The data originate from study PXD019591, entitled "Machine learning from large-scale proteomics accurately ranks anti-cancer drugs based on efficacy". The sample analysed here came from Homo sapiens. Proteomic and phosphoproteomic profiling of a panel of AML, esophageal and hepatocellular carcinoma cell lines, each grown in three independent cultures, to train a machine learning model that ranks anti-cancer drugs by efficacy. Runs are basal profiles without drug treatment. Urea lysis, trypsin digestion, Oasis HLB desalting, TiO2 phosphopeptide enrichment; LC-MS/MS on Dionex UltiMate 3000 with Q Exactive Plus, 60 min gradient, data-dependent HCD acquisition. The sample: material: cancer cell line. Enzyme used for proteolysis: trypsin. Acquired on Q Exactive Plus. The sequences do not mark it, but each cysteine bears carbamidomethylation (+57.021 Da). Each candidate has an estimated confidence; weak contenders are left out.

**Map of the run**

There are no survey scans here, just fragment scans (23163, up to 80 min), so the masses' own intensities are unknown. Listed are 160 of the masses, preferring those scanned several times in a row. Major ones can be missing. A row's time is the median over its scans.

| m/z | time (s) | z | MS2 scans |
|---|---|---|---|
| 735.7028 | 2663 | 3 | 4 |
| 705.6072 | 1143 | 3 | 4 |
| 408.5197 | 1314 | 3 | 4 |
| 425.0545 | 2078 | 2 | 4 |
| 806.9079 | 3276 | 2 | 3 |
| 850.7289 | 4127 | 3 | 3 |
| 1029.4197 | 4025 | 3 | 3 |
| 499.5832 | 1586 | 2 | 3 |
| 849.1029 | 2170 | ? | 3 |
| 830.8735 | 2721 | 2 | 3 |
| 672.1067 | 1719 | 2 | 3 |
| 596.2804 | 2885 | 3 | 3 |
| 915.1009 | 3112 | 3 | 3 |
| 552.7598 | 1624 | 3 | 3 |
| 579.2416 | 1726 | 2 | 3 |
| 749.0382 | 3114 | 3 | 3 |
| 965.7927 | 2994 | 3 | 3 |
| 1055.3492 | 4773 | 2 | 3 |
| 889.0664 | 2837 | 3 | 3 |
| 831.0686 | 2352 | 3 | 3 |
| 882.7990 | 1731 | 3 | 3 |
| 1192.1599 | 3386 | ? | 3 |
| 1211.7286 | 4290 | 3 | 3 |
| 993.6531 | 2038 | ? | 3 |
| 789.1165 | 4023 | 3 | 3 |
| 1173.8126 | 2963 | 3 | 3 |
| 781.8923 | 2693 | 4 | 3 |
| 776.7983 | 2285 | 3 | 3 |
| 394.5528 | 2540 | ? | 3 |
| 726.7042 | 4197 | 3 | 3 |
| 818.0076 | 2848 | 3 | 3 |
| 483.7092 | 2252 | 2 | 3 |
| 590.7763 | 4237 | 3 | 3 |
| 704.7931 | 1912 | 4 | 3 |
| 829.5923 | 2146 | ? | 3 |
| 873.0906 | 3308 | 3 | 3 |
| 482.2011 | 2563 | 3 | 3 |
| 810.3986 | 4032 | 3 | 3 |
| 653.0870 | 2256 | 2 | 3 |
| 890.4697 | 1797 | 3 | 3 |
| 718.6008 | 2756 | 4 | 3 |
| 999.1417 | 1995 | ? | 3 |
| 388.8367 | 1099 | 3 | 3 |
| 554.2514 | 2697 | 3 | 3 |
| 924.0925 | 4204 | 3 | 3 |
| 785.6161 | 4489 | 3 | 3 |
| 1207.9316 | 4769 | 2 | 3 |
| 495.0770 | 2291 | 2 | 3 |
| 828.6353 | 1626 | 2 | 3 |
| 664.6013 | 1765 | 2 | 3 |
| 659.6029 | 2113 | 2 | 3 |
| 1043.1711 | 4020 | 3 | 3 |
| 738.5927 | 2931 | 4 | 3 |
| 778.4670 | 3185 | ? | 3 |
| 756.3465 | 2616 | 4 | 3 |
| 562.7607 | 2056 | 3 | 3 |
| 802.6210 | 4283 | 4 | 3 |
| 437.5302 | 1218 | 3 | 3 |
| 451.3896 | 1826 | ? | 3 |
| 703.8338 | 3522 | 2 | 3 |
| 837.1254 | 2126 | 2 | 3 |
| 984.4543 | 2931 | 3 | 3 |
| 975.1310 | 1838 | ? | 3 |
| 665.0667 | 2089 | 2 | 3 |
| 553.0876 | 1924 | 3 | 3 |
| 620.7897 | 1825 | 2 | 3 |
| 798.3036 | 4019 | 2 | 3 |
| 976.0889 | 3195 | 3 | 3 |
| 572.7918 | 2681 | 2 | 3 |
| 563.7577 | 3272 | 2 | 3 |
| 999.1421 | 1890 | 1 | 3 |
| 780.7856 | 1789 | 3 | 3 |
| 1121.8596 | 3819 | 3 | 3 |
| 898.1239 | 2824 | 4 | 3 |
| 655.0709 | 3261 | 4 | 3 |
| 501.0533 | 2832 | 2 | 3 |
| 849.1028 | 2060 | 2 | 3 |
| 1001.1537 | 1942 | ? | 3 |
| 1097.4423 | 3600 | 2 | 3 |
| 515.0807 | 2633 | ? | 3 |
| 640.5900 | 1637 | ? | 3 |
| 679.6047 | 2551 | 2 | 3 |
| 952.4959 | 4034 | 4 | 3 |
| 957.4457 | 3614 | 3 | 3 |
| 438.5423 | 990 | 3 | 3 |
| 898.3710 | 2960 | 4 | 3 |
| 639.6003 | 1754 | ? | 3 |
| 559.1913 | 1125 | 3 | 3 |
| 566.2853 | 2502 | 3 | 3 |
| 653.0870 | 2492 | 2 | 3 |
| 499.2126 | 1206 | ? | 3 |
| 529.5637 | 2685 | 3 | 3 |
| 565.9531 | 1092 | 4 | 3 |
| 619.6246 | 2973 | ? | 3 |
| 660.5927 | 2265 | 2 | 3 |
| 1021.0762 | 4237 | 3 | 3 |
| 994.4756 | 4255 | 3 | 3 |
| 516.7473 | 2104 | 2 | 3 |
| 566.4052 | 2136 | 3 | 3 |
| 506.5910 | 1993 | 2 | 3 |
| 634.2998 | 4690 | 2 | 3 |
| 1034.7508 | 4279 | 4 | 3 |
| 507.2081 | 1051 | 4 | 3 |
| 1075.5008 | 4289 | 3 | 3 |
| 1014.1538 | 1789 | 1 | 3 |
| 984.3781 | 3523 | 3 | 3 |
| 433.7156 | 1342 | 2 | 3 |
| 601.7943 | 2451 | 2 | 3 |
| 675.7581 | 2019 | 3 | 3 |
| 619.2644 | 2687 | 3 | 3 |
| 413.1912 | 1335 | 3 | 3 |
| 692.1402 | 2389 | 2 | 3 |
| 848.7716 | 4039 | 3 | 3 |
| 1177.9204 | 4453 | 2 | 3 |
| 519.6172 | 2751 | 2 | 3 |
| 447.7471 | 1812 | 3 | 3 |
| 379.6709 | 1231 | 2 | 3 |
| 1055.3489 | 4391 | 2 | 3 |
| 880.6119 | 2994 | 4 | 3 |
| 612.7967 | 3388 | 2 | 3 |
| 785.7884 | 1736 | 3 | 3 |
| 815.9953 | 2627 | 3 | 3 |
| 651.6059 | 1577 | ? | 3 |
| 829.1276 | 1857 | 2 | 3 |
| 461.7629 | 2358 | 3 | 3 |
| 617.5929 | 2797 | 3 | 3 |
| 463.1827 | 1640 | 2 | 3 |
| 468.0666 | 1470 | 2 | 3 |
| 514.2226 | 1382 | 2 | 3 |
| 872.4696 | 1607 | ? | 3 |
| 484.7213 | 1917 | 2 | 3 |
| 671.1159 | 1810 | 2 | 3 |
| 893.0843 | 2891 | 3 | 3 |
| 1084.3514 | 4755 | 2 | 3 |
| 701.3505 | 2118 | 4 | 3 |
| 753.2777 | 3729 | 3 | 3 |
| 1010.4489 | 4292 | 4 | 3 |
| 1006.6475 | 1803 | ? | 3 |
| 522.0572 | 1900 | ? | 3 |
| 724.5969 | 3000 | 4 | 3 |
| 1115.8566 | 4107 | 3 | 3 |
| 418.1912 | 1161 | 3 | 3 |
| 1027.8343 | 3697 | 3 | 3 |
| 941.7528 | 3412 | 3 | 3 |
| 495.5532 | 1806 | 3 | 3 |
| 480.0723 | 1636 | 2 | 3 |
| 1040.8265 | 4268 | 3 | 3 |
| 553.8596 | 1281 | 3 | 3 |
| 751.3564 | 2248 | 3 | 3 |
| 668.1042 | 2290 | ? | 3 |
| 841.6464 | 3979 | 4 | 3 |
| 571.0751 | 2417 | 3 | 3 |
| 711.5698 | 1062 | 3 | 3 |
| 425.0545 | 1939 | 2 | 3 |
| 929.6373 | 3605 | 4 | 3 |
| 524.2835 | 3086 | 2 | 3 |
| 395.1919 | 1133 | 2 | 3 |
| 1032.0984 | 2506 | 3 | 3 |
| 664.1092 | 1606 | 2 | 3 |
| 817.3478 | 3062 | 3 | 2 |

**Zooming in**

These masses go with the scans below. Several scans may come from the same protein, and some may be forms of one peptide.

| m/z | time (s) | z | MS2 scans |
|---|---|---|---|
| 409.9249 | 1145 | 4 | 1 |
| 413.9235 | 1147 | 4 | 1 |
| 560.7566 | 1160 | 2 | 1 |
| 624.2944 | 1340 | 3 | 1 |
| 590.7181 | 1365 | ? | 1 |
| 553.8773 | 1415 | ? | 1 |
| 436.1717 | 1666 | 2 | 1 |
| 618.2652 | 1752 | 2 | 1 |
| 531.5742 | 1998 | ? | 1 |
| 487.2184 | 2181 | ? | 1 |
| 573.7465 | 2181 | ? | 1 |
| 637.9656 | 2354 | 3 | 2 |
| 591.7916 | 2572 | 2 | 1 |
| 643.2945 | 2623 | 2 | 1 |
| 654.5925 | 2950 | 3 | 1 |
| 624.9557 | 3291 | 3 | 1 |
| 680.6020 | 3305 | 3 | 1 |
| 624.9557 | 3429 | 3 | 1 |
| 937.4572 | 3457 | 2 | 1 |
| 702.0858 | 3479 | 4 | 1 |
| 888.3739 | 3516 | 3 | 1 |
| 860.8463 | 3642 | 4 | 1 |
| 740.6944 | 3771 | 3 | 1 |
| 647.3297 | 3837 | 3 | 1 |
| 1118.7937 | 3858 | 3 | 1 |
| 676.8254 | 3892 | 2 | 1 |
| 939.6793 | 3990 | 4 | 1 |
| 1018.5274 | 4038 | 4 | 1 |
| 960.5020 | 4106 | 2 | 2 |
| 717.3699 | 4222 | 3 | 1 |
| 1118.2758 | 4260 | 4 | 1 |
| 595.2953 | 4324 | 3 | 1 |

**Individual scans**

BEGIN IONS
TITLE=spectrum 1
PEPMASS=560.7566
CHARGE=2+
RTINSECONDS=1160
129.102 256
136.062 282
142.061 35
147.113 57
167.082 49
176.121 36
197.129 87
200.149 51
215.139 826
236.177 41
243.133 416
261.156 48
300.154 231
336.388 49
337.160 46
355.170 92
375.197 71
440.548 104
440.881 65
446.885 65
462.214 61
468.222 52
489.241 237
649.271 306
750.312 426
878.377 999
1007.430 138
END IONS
Assignments:
y1-H2O 129.102
y1 147.113
a2 215.139
b2 243.133
y2 261.156
b3 300.154
y3 375.197
y4 489.241
y5 649.271
y6 750.312
y8 878.377
y9 1007.430
Peptide candidates:
* LQ[+0.9840]GATCNNNK [near certain]
Protein: Cytoplasmic dynein 1 heavy chain 1 (DYNC1H1, Q14204)

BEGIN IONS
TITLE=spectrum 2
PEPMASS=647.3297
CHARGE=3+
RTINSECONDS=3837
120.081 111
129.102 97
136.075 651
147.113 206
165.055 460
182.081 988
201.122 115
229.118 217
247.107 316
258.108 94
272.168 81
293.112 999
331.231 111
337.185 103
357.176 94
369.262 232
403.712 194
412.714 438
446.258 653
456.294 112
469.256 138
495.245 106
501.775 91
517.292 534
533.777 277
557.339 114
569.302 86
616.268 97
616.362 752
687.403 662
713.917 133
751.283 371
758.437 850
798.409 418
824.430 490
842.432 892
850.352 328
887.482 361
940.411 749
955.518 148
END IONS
Assignments:
b2-NH3^2 120.081
y1-H2O 129.102
y1 147.113
int(LS) 201.122
int(DL) 229.118
int(ADA) 258.108
y3 331.231
int(AVAD) 357.176
b3 369.262
y4 446.258
b4 456.294
y5 517.292
b5 557.339
y6 616.362
y7 687.403
y8 758.437
b8-H3PO4 842.432
y9 887.482
b8 940.411
b9-H3PO4 955.518
Peptide candidates:
* RVLSTS[+79.9663]TDLEAAVADALK [likely]
* RVLSTST[+79.9663]DLEAAVADALK [long shot]
* RVLST[+79.9663]STDLEAAVADALK [long shot]
* RVLS[+79.9663]TSTDLEAAVADALK [long shot]
Protein: CLIP-associating protein 1 (CLASP1, Q7Z460)

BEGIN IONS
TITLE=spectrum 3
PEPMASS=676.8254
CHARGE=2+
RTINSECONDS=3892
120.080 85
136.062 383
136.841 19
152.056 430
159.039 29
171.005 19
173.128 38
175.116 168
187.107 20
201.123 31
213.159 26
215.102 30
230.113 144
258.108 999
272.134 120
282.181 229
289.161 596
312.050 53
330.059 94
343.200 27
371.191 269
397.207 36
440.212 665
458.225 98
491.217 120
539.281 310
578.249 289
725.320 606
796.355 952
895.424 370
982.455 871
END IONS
Assignments:
imm(F) 120.080
b1 159.039
int(LS-CO) 173.128
y1 175.116
int(SV) 187.107
int(LS) 201.123
int(VL) 213.159
a2 230.113
b2 258.108
y2-NH3 272.134
y2 289.161
a3 343.200
b3 371.191
b4-H2O 440.212
b4 458.225
y4 491.217
b5-H2O 539.281
y5 578.249
y6 725.320
y7 796.355
y8 895.424
y9 982.455
Peptide candidates:
* [+43.0058]-DVLSVAFSSDNR [very likely]
Protein: Small ribosomal subunit protein RACK1 (RACK1, P63244)

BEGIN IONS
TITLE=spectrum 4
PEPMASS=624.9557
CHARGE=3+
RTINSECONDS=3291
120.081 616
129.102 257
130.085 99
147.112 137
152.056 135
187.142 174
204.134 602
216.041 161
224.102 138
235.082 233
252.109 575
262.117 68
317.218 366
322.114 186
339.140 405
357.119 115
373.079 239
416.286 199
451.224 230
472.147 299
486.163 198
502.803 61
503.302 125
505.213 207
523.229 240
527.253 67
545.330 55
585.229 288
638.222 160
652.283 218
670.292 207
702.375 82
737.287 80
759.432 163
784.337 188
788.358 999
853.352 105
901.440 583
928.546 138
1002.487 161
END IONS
Assignments:
imm(F) 120.081
y1-H2O 129.102
y1-NH3 130.085
y1 147.112
y2 204.134
imm(Y(ph)) 216.041
b2-NH3 235.082
b2 252.109
b5^2 262.117
y3 317.218
b3-NH3 322.114
b3 339.140
int(IY[+79.9663]) 357.119
int(Y[+79.9663]E) 373.079
y4 416.286
y7^2 451.224
int(Y[+79.9663]EV) 472.147
int(IY[+79.9663]E) 486.163
b5-H2O 505.213
b5 523.229
y5 545.330
int(IY[+79.9663]EV) 585.229
b6-H2O 652.283
b6 670.292
b7 784.337
y6 788.358
b8-H2O 853.352
y7 901.440
y8 1002.487
Peptide candidates:
* NHSPSFNSTIY[+79.9663]EVIGK [near certain]
Protein: Natural killer cell receptor 2B4 (CD244, Q9BZW8)

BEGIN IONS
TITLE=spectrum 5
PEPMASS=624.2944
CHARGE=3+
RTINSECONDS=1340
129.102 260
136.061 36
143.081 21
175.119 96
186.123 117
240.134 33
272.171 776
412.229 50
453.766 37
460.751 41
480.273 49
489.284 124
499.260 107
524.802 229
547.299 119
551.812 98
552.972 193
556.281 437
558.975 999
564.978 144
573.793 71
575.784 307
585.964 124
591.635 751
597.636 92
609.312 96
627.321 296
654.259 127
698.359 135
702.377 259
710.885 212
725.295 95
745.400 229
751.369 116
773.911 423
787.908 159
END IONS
Assignments:
int(AA) 143.081
y1 175.119
b2 186.123
int(PAA) 240.134
y2 272.171
y4-H3PO4 412.229
b10-H3PO4^2 453.766
b11-H3PO4^2 489.284
y5-H3PO4 499.260
b12-H3PO4^2 524.802
y6-H3PO4 556.281
b12^2 573.793
precursor-H3PO4^3 591.635
b13^2 609.312
y7-H3PO4 627.321
y6 654.259
y8-H3PO4 698.359
y16-H3PO4^2 710.885
y7 725.295
b17-H3PO4^2 751.369
Peptide candidates:
* KGS[+79.9663]GKRPAAAAAAGSAS[+79.9663]PR [near certain]
Protein: ATPase WRNIP1 (WRNIP1, Q96S55)

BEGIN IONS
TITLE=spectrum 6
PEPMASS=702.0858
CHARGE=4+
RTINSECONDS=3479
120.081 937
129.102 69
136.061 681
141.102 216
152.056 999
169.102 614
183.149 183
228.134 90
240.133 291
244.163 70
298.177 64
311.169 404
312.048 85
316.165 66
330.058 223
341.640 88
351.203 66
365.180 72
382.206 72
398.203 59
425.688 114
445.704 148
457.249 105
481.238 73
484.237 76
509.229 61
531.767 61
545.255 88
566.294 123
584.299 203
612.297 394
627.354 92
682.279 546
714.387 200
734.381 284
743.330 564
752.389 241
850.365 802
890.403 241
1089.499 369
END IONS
Assignments:
imm(F) 120.081
y1-H2O 129.102
a2 183.149
int(APA) 240.133
y2 244.163
b3 298.177
int(PVN) 311.169
y6^2 341.640
b4-H2O 351.203
int(APVN) 382.206
int(PVNS) 398.203
y8^2 425.688
b5 484.237
y11^2 545.255
y6-H3PO4 584.299
b6 612.297
y6 682.279
b7 743.330
y8-H3PO4 752.389
y8 850.365
b8 890.403
y11 1089.499
Peptide candidates:
* PISADQMFVSAPVNSTAPAAPAPSSS[+79.9663]PK [likely]
* PISADQMFVSAPVNSTAPAAPAPSS[+79.9663]SPK [long shot]
* PISADQMFVSAPVNSTAPAAPAPS[+79.9663]SSPK [long shot]
Protein: Zinc finger protein 592 (ZNF592, Q92610)

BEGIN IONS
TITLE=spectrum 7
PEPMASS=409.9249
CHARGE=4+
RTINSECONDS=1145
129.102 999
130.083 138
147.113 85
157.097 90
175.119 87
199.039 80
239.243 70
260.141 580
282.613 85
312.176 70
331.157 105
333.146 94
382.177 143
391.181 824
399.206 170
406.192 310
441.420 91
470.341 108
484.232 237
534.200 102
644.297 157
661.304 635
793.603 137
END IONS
Assignments:
y1-H2O 129.102
y1 147.113
b2 260.141
y7-H2O^2 382.177
y7^2 391.181
y4 406.192
y9^2 484.232
y6 644.297
Peptide candidates:
* KMS[+79.9663]QDSVHHTSGDK [very likely]
Protein: Src kinase-associated phosphoprotein 2 (SKAP2, O75563)

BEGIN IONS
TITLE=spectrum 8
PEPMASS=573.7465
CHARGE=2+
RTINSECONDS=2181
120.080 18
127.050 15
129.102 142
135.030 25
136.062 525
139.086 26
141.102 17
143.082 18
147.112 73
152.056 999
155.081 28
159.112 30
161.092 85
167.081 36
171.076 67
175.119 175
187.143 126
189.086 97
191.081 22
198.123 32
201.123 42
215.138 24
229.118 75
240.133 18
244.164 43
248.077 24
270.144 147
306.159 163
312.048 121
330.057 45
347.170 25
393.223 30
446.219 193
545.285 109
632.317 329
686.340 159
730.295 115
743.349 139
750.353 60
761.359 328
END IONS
Assignments:
a2 161.092
b2-H2O 171.076
y1 175.119
b2 189.086
int(VE-CO) 201.123
int(VE) 229.118
b3-H2O 270.144
y2 306.159
y4-H3PO4 446.219
y5-H3PO4 545.285
y6-H3PO4 632.317
y6 730.295
b8-H3PO4 743.349
y7-H3PO4 761.359
Peptide candidates:
* TSVESVGT[+79.9663]MR [very likely]
Protein: Serine/threonine-protein kinase 3 (STK3, Q13188)

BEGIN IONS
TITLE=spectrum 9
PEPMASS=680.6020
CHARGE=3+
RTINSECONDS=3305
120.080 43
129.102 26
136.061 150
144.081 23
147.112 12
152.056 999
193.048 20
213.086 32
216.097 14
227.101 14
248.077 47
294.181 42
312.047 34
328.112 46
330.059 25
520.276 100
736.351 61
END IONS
Assignments:
imm(F) 120.080
y1-H2O 129.102
y1 147.112
b2 216.097
y2 294.181
y4 520.276
y6 736.351
Peptide candidates:
* SQS[+79.9663]TTFNPDDMSEPEFK [toss-up]
* SQSTT[+79.9663]FNPDDMSEPEFK [long shot]
* SQST[+79.9663]TFNPDDMSEPEFK [long shot]
* S[+79.9663]QSTTFNPDDMSEPEFK [long shot]
Protein: Liprin-beta-1 (PPFIBP1, Q86W92)

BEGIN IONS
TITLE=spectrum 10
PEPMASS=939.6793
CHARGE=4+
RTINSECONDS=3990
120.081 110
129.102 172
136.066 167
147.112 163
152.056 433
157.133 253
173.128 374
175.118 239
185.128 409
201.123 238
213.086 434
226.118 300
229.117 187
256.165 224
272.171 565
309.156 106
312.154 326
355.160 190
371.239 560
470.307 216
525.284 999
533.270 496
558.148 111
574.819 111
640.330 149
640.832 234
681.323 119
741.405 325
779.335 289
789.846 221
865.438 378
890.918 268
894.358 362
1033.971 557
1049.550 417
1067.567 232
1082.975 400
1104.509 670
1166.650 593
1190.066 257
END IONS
Assignments:
imm(F) 120.081
a2 157.133
int(TV-CO) 173.128
y1 175.118
b2 185.128
int(TV) 201.123
int(PQ) 226.118
int(ID) 229.117
b3 256.165
int(DVP) 312.154
int(EPQ) 355.160
b10-H2O^2 525.284
y4 533.270
b11-H2O^2 574.819
b7 741.405
y6 779.335
y7 894.358
b10-H2O 1049.550
b10 1067.567
y19-H3PO4^2 1082.975
y9 1104.509
b11 1166.650
Peptide candidates:
* LAALKDEPQTVP[+15.9949]DVPS[+79.9663]FGES[+79.9663]PPLSPIDMDTQER [long shot]
* LAALKDEPQTVPDVPS[+79.9663]FGES[+79.9663]P[+15.9949]PLSPIDMDTQER [long shot]
* LAALKDEPQTVPDVPS[+79.9663]FGES[+79.9663]PP[+15.9949]LSPIDMDTQER [long shot]
* LAALKDEPQTVPDVP[+15.9949]S[+79.9663]FGES[+79.9663]PPLSPIDMDTQER [long shot]
Protein: Transcription factor JunD (JUND, P17535), if the peptide is right

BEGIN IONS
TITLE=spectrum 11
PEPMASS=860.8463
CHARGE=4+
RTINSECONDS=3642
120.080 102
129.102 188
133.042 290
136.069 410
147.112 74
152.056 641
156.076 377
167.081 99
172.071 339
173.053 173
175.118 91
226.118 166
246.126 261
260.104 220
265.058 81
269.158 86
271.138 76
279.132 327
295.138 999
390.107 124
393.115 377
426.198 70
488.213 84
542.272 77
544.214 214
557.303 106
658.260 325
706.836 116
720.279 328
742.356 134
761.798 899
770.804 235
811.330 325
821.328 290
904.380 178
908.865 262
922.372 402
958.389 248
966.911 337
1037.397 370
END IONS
Assignments:
imm(F) 120.080
imm(C(cam)) 133.042
y1 156.076
b2-H3PO4 167.081
b2 265.058
y2 269.158
b3-H3PO4 295.138
int(NCD) 390.107
b3 393.115
int(VCLD) 488.213
y4 544.214
y5 658.260
y6 821.328
y7 922.372
y8 1037.397
Peptide candidates:
* S[+79.9663]PQPPVEEEDEHFDDTVVCLDTYNCDLH [very likely]
Protein: Heterogeneous nuclear ribonucleoprotein U (HNRNPU, Q00839)

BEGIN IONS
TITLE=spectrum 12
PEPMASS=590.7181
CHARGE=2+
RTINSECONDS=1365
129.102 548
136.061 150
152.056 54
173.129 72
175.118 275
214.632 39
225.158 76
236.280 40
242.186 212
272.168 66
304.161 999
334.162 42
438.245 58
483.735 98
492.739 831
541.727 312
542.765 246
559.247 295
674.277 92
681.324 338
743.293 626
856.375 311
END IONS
Assignments:
y1 175.118
b2-NH3 225.158
b2 242.186
y2 304.161
precursor-H3PO4^2 541.727
y5-H3PO4 559.247
y6-H3PO4 674.277
Peptide candidates:
* KLS[+79.9663]DAS[+79.9663]DER [near certain]
Protein: Protein FAM91A1 (FAM91A1, Q658Y4)

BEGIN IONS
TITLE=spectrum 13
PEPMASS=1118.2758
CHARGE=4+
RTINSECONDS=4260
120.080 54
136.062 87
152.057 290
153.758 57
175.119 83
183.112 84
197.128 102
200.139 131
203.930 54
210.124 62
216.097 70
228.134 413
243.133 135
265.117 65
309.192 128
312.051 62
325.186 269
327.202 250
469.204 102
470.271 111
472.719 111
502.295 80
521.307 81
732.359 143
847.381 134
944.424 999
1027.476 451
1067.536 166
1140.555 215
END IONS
Assignments:
imm(F) 120.080
y1 175.119
int(VP) 197.128
a2 200.139
b2-H2O 210.124
int(SQ) 216.097
b2 228.134
b3-H2O 309.192
int(PNI) 325.186
b3 327.202
y8^2 472.719
y4 502.295
b5 521.307
y6 732.359
y7 847.381
y8 944.424
y17^2 1027.476
y10-H3PO4 1140.555
Peptide candidates:
* QVVPPFKPNISGEFGLDNFDSQFTNEPVQLT[+79.9663]PDDDDIVR [very likely]
Protein: Protein kinase C iota type (PRKCI, P41743)

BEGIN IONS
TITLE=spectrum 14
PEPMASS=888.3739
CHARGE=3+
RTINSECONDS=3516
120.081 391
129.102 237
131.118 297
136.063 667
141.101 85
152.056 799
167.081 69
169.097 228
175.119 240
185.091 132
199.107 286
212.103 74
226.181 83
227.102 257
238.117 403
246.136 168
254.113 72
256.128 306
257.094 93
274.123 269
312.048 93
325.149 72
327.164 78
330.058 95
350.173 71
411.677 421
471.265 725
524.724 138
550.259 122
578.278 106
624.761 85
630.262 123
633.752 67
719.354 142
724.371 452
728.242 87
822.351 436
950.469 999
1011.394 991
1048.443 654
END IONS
Assignments:
imm(F) 120.081
int(PA-CO) 141.101
int(SP-H2O) 167.081
int(PA) 169.097
y1 175.119
int(SP) 185.091
int(PE-CO) 199.107
int(PE) 227.102
int(PAS-H2O) 238.117
int(PAS) 256.128
y8^2 411.677
y5 471.265
y10^2 524.724
b12-H2O^2 624.761
b6-H3PO4 630.262
y8-H3PO4 724.371
b6 728.242
y8 822.351
y10-H3PO4 950.469
b9 1011.394
y10 1048.443
Peptide candidates:
* SRS[+79.9663]AMDSPVPASMFAPEPSS[+79.9663]PGAAR [toss-up]
* S[+79.9663]RSAMDSPVPASMFAPEPSS[+79.9663]PGAAR [long shot]
* SRS[+79.9663]AMDSPVPASMFAPEPS[+79.9663]SPGAAR [long shot]
* SRSAMDS[+79.9663]PVPASMFAPEPSS[+79.9663]PGAAR [long shot]
Protein: GTP-binding protein 1 (GTPBP1, O00178)

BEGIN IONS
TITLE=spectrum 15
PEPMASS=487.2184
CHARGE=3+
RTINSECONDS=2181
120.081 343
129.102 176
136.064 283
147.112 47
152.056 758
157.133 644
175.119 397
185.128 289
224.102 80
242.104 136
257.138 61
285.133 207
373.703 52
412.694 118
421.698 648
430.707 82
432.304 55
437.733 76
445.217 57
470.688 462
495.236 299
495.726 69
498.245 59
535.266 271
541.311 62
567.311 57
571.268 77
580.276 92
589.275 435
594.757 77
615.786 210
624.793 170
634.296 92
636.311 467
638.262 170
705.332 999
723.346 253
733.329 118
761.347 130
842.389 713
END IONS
Assignments:
imm(F) 120.081
a2 157.133
y1 175.119
b2 185.128
int(FH-CO) 257.138
int(FH) 285.133
y7-H3PO4^2 421.698
y7^2 470.688
y8-H3PO4^2 495.236
y4 535.266
y10-H3PO4^2 589.275
y11-H3PO4^2 624.793
y5 636.311
y10^2 638.262
y6-H3PO4 705.332
y7-H3PO4 842.389
Peptide candidates:
* LASTFHS[+79.9663]TSCLR [very likely]
Protein: Ubiquitin-associated protein 1 (UBAP1, Q9NZ09)

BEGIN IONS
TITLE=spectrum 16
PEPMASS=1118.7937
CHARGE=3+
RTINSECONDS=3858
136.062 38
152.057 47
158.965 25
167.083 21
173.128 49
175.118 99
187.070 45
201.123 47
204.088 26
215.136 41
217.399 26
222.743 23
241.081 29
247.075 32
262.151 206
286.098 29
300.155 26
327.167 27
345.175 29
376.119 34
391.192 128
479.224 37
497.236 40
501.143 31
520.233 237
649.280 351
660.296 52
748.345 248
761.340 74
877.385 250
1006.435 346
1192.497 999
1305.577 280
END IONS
Assignments:
a2 173.128
y1 175.118
int(GE) 187.070
b2 201.123
int(DM) 247.075
y2 262.151
int(ELG) 300.155
b4-H2O 327.167
b4 345.175
int(DME) 376.119
y3 391.192
y4 520.233
y5 649.280
y6 748.345
y7 877.385
y8 1006.435
y10 1192.497
y11 1305.577
Peptide candidates:
* SISGSTYT[+79.9663]PSEAGNELDMELGEEEVEEESR [toss-up]
* SISGS[+79.9663]TYTPSEAGNELDMELGEEEVEEESR [long shot]
* SISGST[+79.9663]YTPSEAGNELDMELGEEEVEEESR [long shot]
* SISGSTYTPS[+79.9663]EAGNELDMELGEEEVEEESR [long shot]
Protein: Repressor of RNA polymerase III transcription MAF1 homolog (MAF1, Q9H063)

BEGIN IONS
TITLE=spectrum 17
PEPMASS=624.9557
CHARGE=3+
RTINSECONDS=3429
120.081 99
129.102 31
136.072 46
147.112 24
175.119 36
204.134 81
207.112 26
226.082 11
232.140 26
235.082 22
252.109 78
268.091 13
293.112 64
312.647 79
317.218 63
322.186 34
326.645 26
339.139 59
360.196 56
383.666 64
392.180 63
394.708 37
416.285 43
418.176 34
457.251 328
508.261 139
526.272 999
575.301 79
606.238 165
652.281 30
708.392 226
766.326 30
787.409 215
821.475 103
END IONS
The same precursor as scan 4, but 2 min later. A modification may sit on another residue here, which would move the fragments between the two sites. The peaks in common include scan 4's b2, b3, y1, y2, y3 and y4.
Assignments:
imm(F) 120.081
y1-H2O 129.102
y1 147.112
y2 204.134
b2-NH3 235.082
b2 252.109
y3 317.218
b6-H3PO4^2 326.645
b3 339.139
b7-H3PO4^2 383.666
int(YEV) 392.180
y4 416.285
b6-H3PO4 652.281
y6 708.392
b7-H3PO4 766.326
y7 821.475
Peptide candidates:
* NHSPS[+79.9663]FNSTIYEVIGK [likely]
* NHS[+79.9663]PSFNSTIYEVIGK [long shot]
Protein: Natural killer cell receptor 2B4 (CD244, Q9BZW8)

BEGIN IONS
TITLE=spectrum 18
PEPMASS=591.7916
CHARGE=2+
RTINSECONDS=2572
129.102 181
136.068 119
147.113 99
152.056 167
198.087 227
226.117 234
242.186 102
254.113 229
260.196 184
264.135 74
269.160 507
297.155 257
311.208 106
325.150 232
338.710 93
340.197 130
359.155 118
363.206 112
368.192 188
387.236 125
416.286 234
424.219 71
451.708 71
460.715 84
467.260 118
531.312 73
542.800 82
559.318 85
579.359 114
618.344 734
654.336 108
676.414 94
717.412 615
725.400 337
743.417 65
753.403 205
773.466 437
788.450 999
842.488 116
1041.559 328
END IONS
Assignments:
y1-H2O 129.102
y1 147.113
b3-H3PO4 198.087
y2-H2O 242.186
y2 260.196
b4-H3PO4 297.155
int(VSDG) 359.155
b5-H3PO4 368.192
y4 416.286
b6-H3PO4 467.260
y5 531.312
precursor-H3PO4^2 542.800
y6 618.344
y7 717.412
y8 788.450
Peptide candidates:
* AS[+79.9663]GVAVSDGVIK [near certain]
Protein: Cofilin-1 (CFL1, P23528)

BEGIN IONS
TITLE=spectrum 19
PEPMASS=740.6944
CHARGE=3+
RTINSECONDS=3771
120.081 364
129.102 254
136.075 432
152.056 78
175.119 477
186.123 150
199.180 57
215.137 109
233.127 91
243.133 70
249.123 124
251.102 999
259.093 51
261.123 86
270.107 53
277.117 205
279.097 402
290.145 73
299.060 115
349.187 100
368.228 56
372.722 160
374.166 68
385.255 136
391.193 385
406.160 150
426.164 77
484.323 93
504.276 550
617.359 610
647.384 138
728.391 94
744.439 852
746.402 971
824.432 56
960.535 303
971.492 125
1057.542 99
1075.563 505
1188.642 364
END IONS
Assignments:
imm(F) 120.081
imm(Y) 136.075
y1 175.119
int(GK) 186.123
int(TI) 215.137
int(IE) 243.133
int(FE-CO) 249.123
a2 251.102
int(EE) 259.093
int(FE) 277.117
b2 279.097
y2 290.145
int(YGK) 349.187
y3-NH3 374.166
y3 391.193
int(FEE) 406.160
b3 426.164
y4 504.276
y5 617.359
y6-H2O 728.391
y6 746.402
y14-H2O^2 824.432
y8 960.535
y16^2 971.492
y9-H2O 1057.542
y9 1075.563
y10 1188.642
Peptide candidates:
* DYFEEYGKIDTIEIITDR [near certain]
Protein: Heterogeneous nuclear ribonucleoproteins A2/B1 (HNRNPA2B1, P22626)

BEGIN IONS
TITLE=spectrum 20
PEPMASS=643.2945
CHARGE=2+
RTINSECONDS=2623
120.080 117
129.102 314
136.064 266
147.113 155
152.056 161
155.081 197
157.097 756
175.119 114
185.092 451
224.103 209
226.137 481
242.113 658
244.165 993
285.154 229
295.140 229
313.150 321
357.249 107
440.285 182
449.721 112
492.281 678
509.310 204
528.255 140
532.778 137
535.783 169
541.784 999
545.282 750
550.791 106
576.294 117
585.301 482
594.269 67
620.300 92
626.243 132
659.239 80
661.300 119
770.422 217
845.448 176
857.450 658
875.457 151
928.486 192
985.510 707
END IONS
Assignments:
imm(F) 120.080
y1-H2O 129.102
y1 147.113
a2 157.097
b2 185.092
b3-H2O 224.103
b3 242.113
y2 244.165
a4 285.154
b4-H2O 295.140
b4 313.150
y3 357.249
y4-H3PO4 440.285
y11-H3PO4^2 550.791
y8-H3PO4 875.457
Peptide candidates:
* SPGASNFST[+79.9663]LPK [likely]
* SPGASNFS[+79.9663]TLPK [long shot]
* SPGAS[+79.9663]NFSTLPK [long shot]
Protein: Ubiquitin carboxyl-terminal hydrolase 15 (USP15, Q9Y4E8)

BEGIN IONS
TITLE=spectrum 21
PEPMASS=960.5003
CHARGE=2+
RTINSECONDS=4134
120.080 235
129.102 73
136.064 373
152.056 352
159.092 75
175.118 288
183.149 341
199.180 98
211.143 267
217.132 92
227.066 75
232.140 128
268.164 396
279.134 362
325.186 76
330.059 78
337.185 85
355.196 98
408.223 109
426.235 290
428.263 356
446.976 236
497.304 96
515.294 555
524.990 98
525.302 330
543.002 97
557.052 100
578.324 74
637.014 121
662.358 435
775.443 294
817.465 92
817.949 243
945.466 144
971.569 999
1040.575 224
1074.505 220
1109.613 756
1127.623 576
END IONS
Assignments:
imm(F) 120.080
y1 175.118
int(LP-CO) 183.149
int(LP) 211.143
y2 232.140
b3 268.164
int(PLGS) 355.196
int(PLGSA) 426.235
y4 428.263
a6 497.304
y5 515.294
b6 525.302
b7-H2O 578.324
y6 662.358
y7 775.443
y9 971.569
y10-H3PO4 1040.575
y11-H3PO4 1127.623
Peptide candidates:
* GLPLGSAVSS[+79.9663]PVLFSPVGR [very likely]
Protein: Nuclear pore complex protein Nup133 (NUP133, Q8WUM0)

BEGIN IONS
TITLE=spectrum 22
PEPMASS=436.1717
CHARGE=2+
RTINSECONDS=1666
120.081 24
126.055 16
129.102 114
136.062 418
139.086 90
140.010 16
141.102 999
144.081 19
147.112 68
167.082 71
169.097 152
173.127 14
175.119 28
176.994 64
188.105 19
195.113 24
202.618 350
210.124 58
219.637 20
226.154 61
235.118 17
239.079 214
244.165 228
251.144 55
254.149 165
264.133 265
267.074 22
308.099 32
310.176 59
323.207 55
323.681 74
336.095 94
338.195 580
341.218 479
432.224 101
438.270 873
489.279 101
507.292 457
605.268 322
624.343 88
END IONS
Assignments:
y1-H2O 129.102
a1 140.010
y1 147.112
b2-H3PO4 169.097
int(PP) 195.113
y4^2 219.637
y2-H2O 226.154
a2 239.079
y2 244.165
y5-H3PO4^2 254.149
b2 267.074
y3-H2O 323.207
b3-H3PO4 336.095
y3 341.218
y4 438.270
y5-H3PO4 507.292
y5 605.268
Peptide candidates:
* S[+79.9663]VS[+79.9663]PPPK [near certain]
Protein: Serine/arginine-rich splicing factor 6 (SRSF6, Q13247)

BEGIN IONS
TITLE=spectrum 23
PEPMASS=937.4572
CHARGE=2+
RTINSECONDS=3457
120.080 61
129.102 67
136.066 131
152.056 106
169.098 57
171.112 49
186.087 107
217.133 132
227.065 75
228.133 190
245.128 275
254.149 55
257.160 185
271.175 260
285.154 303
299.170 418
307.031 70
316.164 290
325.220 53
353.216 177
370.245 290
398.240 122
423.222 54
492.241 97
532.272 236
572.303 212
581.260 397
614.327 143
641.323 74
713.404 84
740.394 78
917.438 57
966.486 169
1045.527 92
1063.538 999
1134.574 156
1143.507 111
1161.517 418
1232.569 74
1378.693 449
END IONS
Assignments:
imm(F) 120.080
y1-H2O 129.102
int(AP) 169.098
b2 171.112
int(GGA) 186.087
int(PF-CO) 217.133
b3 228.133
int(PF) 245.128
a4 271.175
int(GGAV) 285.154
b4 299.170
int(PFA) 316.164
a5 370.245
b5 398.240
int(PPEV) 423.222
y10-H3PO4^2 532.272
y5 572.303
y10^2 581.260
y6-H3PO4 641.323
b8 713.404
y7-H3PO4 740.394
y9-H3PO4 966.486
y10-H3PO4 1063.538
y11-H3PO4 1134.574
y10-H2O 1143.507
y10 1161.517
y11 1232.569
y13-H3PO4 1378.693
Peptide candidates:
* LGGAVPFAPPEVS[+79.9663]PEQAK [near certain]
Protein: Uncharacterized protein FLJ45252 (Q6ZSR9)

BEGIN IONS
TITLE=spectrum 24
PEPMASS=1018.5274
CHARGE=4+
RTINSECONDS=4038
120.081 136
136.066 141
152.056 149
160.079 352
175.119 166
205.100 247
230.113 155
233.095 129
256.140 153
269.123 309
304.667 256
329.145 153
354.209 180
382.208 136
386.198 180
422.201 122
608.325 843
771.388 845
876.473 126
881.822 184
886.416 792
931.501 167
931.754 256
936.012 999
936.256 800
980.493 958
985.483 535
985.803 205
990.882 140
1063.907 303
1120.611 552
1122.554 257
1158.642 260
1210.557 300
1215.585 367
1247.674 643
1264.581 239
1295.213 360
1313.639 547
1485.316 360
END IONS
Assignments:
imm(F) 120.081
y1 175.119
a2 205.100
b2 233.095
y4^2 256.140
int(PGN) 269.123
y5^2 304.667
int(PGNL) 382.208
y6^2 386.198
y5 608.325
y6 771.388
y7 886.416
y8 985.483
Peptide candidates:
* MTPGNLGIVFGPTLLRPRPTEATVSLS[+79.9663]SLVDYPHQAR [long shot]
* MTPGNLGIVFGPTLLRPRPTEATVSLSS[+79.9663]LVDYPHQAR [long shot]
* MTPGNLGIVFGPTLLRPRPTEATVS[+79.9663]LSSLVDYPHQAR [long shot]
* MTPGNLGIVFGPT[+79.9663]LLRPRPTEATVSLSSLVDYPHQAR [long shot]
Protein: Rho GTPase-activating protein 45 (ARHGAP45, Q92619), if the peptide is right

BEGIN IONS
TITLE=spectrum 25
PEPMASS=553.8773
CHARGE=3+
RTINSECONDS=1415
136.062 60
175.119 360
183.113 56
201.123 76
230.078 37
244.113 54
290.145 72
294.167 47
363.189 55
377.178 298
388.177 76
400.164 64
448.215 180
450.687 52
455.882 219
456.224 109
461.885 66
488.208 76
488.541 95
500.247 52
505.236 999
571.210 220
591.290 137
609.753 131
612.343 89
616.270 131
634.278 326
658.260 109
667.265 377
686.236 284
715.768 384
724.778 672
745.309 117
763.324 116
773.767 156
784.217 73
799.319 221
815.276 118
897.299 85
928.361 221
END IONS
Assignments:
y1 175.119
a2 201.123
y5-H2O^2 244.113
y2 290.145
y3 377.178
b7-H3PO4^2 400.164
y4 448.215
y5-NH3 488.208
b4 500.247
y5 505.236
y11-H3PO4^2 609.753
y6-H2O 616.270
y6 634.278
y12-H3PO4^2 667.265
y13-H3PO4^2 724.778
y7-H2O 745.309
y7 763.324
y13^2 773.767
b7-H3PO4 799.319
b7 897.299
b8-H3PO4 928.361
Peptide candidates:
* IDDRDS[+79.9663]DEEGASDR [near certain]
Protein: ATP-dependent RNA helicase DDX54 (DDX54, Q8TDD1)

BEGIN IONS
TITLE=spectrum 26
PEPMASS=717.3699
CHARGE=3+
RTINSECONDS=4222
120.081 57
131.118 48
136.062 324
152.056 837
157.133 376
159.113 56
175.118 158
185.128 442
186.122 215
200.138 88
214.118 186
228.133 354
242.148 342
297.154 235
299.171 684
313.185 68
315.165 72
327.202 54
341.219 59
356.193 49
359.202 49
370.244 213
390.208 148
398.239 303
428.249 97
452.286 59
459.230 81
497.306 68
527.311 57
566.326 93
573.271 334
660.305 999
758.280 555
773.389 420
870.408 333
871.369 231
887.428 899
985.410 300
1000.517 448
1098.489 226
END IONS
Assignments:
a2 157.133
y1 175.118
b2 185.128
int(NV-CO) 186.122
int(LN-CO) 200.138
int(NV) 214.118
int(LN) 228.133
int(LQ) 242.148
int(VQS-H2O) 297.154
b3 299.171
int(NVV) 313.185
int(VQS) 315.165
int(LNV) 327.202
int(VLQ) 341.219
int(QIN) 356.193
a4 370.244
y3 390.208
b4 398.239
int(QSVL) 428.249
y4-H3PO4 459.230
b5 497.306
y5-H3PO4 573.271
y6-H3PO4 660.305
y6 758.280
y7-H3PO4 773.389
y7 871.369
y8-H3PO4 887.428
y8 985.410
y9-H3PO4 1000.517
y9 1098.489
Peptide candidates:
* ALNVVQSVLQINLSNS[+79.9663]TNR [near certain]
Protein: Nucleolar protein 8 (NOL8, Q76FK4)

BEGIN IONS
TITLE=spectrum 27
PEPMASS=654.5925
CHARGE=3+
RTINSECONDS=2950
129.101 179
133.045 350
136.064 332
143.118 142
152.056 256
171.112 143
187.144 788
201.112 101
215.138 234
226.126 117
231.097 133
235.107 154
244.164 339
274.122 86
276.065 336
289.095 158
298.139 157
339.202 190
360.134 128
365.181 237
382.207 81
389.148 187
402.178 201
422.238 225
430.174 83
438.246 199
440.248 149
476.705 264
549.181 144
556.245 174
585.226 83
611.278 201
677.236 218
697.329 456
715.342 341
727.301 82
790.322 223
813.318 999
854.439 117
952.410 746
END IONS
Assignments:
y1-H2O 129.101
y2 244.164
b2 276.065
int(CAQ) 360.134
b3 389.148
int(LCQ) 402.178
b4 549.181
y5 585.226
b5 677.236
y7-H3PO4 715.342
b6 790.322
y7 813.318
Peptide candidates:
* DCLCQLCAQPMSSS[+79.9663]PK [likely]
* DCLCQLCAQPMS[+79.9663]SSPK [long shot]
* DCLCQLCAQPMSS[+79.9663]SPK [long shot]
Protein: Actin-binding LIM protein 1 (ABLIM1, O14639)

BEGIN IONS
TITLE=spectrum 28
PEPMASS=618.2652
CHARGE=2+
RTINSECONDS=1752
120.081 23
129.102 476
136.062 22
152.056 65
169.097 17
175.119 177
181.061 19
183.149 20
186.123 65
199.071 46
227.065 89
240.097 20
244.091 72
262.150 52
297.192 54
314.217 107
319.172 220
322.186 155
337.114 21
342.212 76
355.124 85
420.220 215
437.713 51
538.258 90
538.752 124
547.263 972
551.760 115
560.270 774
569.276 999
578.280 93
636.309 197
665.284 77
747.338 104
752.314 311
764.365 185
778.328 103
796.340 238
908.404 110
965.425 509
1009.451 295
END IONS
Assignments:
imm(F) 120.081
b2-NH3 169.097
y1 175.119
b2 186.123
a4 314.217
y2 322.186
b4 342.212
precursor-H3PO4^2 569.276
b8 747.338
y7-H3PO4 796.340
y10-H3PO4 1009.451
Peptide candidates:
* KGGVSCGTS[+79.9663]FR [toss-up]
* KGGVS[+79.9663]CGTSFR [toss-up]
Protein: Wings apart-like protein homolog (WAPL, Q7Z5K2)

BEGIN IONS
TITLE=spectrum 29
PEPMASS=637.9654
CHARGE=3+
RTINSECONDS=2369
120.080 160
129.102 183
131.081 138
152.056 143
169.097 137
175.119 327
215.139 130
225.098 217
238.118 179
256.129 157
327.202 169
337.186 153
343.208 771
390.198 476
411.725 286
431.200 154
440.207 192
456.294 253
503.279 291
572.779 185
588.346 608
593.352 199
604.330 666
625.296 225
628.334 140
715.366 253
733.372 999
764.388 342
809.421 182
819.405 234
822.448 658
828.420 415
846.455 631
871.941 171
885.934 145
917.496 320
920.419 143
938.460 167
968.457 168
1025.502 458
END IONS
Assignments:
y1-H2O 129.102
a2 131.081
int(TL) 215.139
y4 390.198
y5 503.279
y6 604.330
y7-H2O 715.366
y7 733.372
y15-H3PO4^2 764.388
y16-H3PO4^2 828.420
y8 846.455
y17-H3PO4^2 871.941
y9 917.496
b10-H3PO4 968.457
Peptide candidates:
* ASQSRPNS[+79.9663]SALETLGGEK [toss-up]
* ASQS[+79.9663]RPNSSALETLGGEK [long shot]
* ASQSRPNSS[+79.9663]ALETLGGEK [long shot]
Protein: Serine/threonine-protein kinase 10 (STK10, O94804)

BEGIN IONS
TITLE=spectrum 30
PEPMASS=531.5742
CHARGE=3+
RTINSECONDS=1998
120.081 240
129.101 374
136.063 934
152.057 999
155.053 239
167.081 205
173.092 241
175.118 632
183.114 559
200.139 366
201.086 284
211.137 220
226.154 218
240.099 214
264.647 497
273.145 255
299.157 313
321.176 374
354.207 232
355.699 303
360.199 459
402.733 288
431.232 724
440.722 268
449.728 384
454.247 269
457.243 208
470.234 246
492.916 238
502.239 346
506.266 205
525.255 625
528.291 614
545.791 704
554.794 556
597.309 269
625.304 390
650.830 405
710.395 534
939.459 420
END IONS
Assignments:
y1 175.118
a2 200.139
y5^2 264.647
y6-H3PO4^2 299.157
y7-H3PO4^2 355.699
y3 360.199
y4 431.232
y10-H3PO4^2 470.234
y5 528.291
y6-H3PO4 597.309
y7-H3PO4 710.395
y10-H3PO4 939.459
Peptide candidates:
* QVAEQGGDLS[+79.9663]PAANR [near certain]
Protein: Serine/threonine-protein kinase 10 (STK10, O94804)

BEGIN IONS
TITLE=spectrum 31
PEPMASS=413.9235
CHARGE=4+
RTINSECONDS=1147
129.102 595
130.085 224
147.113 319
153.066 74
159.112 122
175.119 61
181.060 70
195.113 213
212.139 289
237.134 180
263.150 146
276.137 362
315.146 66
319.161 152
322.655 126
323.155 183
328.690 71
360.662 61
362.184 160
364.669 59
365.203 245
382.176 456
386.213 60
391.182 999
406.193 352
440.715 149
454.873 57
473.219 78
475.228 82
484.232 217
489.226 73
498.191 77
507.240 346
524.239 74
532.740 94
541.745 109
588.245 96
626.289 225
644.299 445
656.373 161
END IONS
Against scan 7, the neutral mass is about 15.99 Da heavier. Shared peaks include that scan's y1, y4, y6, y7^2 and y9^2. Moved by the same mass: that scan's b2 to 276.137.
Assignments:
y1-H2O 129.102
y1-NH3 130.085
y1 147.113
b2-CH4SO 212.139
int(VH) 237.134
b2 276.137
y3 319.161
y6^2 322.655
y9^3 323.155
y7-H2O^2 382.176
y7^2 391.182
y4 406.193
y8^2 440.715
b4-H3PO4 473.219
y9-H2O^2 475.228
y9^2 484.232
y5-H2O 489.226
y5 507.240
y10-H2O^2 532.740
y10^2 541.745
b5-H3PO4 588.245
y6-H2O 626.289
y6 644.299
Peptide candidates:
* KM[+15.9949]S[+79.9663]QDSVHHTSGDK [very likely]
Protein: Src kinase-associated phosphoprotein 2 (SKAP2, O75563)

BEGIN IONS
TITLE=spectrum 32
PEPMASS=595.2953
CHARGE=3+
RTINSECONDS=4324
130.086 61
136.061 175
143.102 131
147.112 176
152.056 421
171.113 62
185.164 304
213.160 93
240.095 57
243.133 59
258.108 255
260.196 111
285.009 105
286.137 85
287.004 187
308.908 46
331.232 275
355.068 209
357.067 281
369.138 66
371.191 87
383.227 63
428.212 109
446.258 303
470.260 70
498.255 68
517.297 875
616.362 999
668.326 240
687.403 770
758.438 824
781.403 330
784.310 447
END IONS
Assignments:
y1-NH3 130.086
y1 147.112
int(AV) 171.113
a2 185.164
b2 213.160
int(LE) 243.133
int(ADA) 258.108
y2 260.196
int(VAD) 286.137
y3 331.232
int(EAAV) 371.191
b4-H3PO4 383.227
y4 446.258
b5-H3PO4 470.260
y5 517.297
y6 616.362
y7 687.403
y8 758.438
b7 784.310
Peptide candidates:
* VLS[+79.9663]TSTDLEAAVADALK [toss-up]
* VLSTS[+79.9663]TDLEAAVADALK [long shot]
* VLST[+79.9663]STDLEAAVADALK [long shot]
* VLSTST[+79.9663]DLEAAVADALK [long shot]
Protein: CLIP-associating protein 1 (CLASP1, Q7Z460)

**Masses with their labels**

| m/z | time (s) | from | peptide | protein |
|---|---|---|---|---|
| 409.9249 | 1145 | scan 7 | KMS[+79.9663]QDSVHHTSGDK | SKAP2 |
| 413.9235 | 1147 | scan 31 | KM[+15.9949]S[+79.9663]QDSVHHTSGDK | SKAP2 |
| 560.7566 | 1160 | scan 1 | LQ[+0.9840]GATCNNNK | DYNC1H1 |
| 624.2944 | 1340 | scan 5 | KGS[+79.9663]GKRPAAAAAAGSAS[+79.9663]PR | WRNIP1 |
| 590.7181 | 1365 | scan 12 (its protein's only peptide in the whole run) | KLS[+79.9663]DAS[+79.9663]DER | FAM91A1 (rests on one peptide) |
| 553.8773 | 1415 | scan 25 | IDDRDS[+79.9663]DEEGASDR | DDX54 |
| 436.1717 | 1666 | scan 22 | S[+79.9663]VS[+79.9663]PPPK | SRSF6 |
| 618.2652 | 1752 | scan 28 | KGGVSCGTS[+79.9663]FR (site uncertain) | WAPL |
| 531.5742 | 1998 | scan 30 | QVAEQGGDLS[+79.9663]PAANR | STK10 |
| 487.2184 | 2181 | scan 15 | LASTFHS[+79.9663]TSCLR | UBAP1 |
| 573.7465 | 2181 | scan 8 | TSVESVGT[+79.9663]MR | STK3 |
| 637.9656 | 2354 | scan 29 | ASQSRPNS[+79.9663]SALETLGGEK (site uncertain) | STK10 |
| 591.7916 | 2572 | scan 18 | AS[+79.9663]GVAVSDGVIK | CFL1 |
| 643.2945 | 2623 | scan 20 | SPGASNFST[+79.9663]LPK (site uncertain) | USP15 |
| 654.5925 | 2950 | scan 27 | DCLCQLCAQPMSSS[+79.9663]PK (site uncertain) | ABLIM1 |
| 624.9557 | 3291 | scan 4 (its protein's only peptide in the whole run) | NHSPSFNSTIY[+79.9663]EVIGK | CD244 (rests on one peptide) |
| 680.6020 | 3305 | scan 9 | SQS[+79.9663]TTFNPDDMSEPEFK (site uncertain) | PPFIBP1 |
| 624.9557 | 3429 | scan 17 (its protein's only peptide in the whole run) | NHSPS[+79.9663]FNSTIYEVIGK (site uncertain) | CD244 (rests on one peptide) |
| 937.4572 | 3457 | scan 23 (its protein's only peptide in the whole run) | LGGAVPFAPPEVS[+79.9663]PEQAK | Uncharacterized protein FLJ45252 (Q6ZSR9) (rests on one peptide) |
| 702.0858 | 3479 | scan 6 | PISADQMFVSAPVNSTAPAAPAPSSS[+79.9663]PK (site uncertain) | ZNF592 |
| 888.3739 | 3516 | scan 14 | SRS[+79.9663]AMDSPVPASMFAPEPSS[+79.9663]PGAAR (site uncertain) | GTPBP1 |
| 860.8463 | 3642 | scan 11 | S[+79.9663]PQPPVEEEDEHFDDTVVCLDTYNCDLH | HNRNPU |
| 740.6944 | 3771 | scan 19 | DYFEEYGKIDTIEIITDR | HNRNPA2B1 |
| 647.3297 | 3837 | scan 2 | RVLSTS[+79.9663]TDLEAAVADALK (site uncertain) | CLASP1 |
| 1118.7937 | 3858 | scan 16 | SISGSTYT[+79.9663]PSEAGNELDMELGEEEVEEESR (site uncertain) | MAF1 |
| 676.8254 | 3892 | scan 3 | [+43.0058]-DVLSVAFSSDNR | RACK1 |
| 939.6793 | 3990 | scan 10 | LAALKDEPQTVP[+15.9949]DVPS[+79.9663]FGES[+79.9663]PPLSPIDMDTQER (only a guess) | JUND, if the peptide is right |
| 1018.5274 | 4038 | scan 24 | MTPGNLGIVFGPTLLRPRPTEATVSLS[+79.9663]SLVDYPHQAR (only a guess) | ARHGAP45, if the peptide is right |
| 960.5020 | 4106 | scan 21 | GLPLGSAVSS[+79.9663]PVLFSPVGR | NUP133 |
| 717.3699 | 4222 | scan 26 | ALNVVQSVLQINLSNS[+79.9663]TNR | NOL8 |
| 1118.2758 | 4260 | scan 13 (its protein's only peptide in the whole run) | QVVPPFKPNISGEFGLDNFDSQFTNEPVQLT[+79.9663]PDDDDIVR | PRKCI (rests on one peptide) |
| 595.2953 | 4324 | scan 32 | VLS[+79.9663]TSTDLEAAVADALK (site uncertain) | CLASP1 |

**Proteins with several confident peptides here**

- Scans 2 and 32: 2 peptides of CLIP-associating protein 1 (CLASP1, Q7Z460). These scans cover residues 792-809 of its 1538 residues.
- Scans 29 and 30: 2 peptides of Serine/threonine-protein kinase 10 (STK10, O94804). These scans cover residues 429-443 and 447-464 of its 968 residues.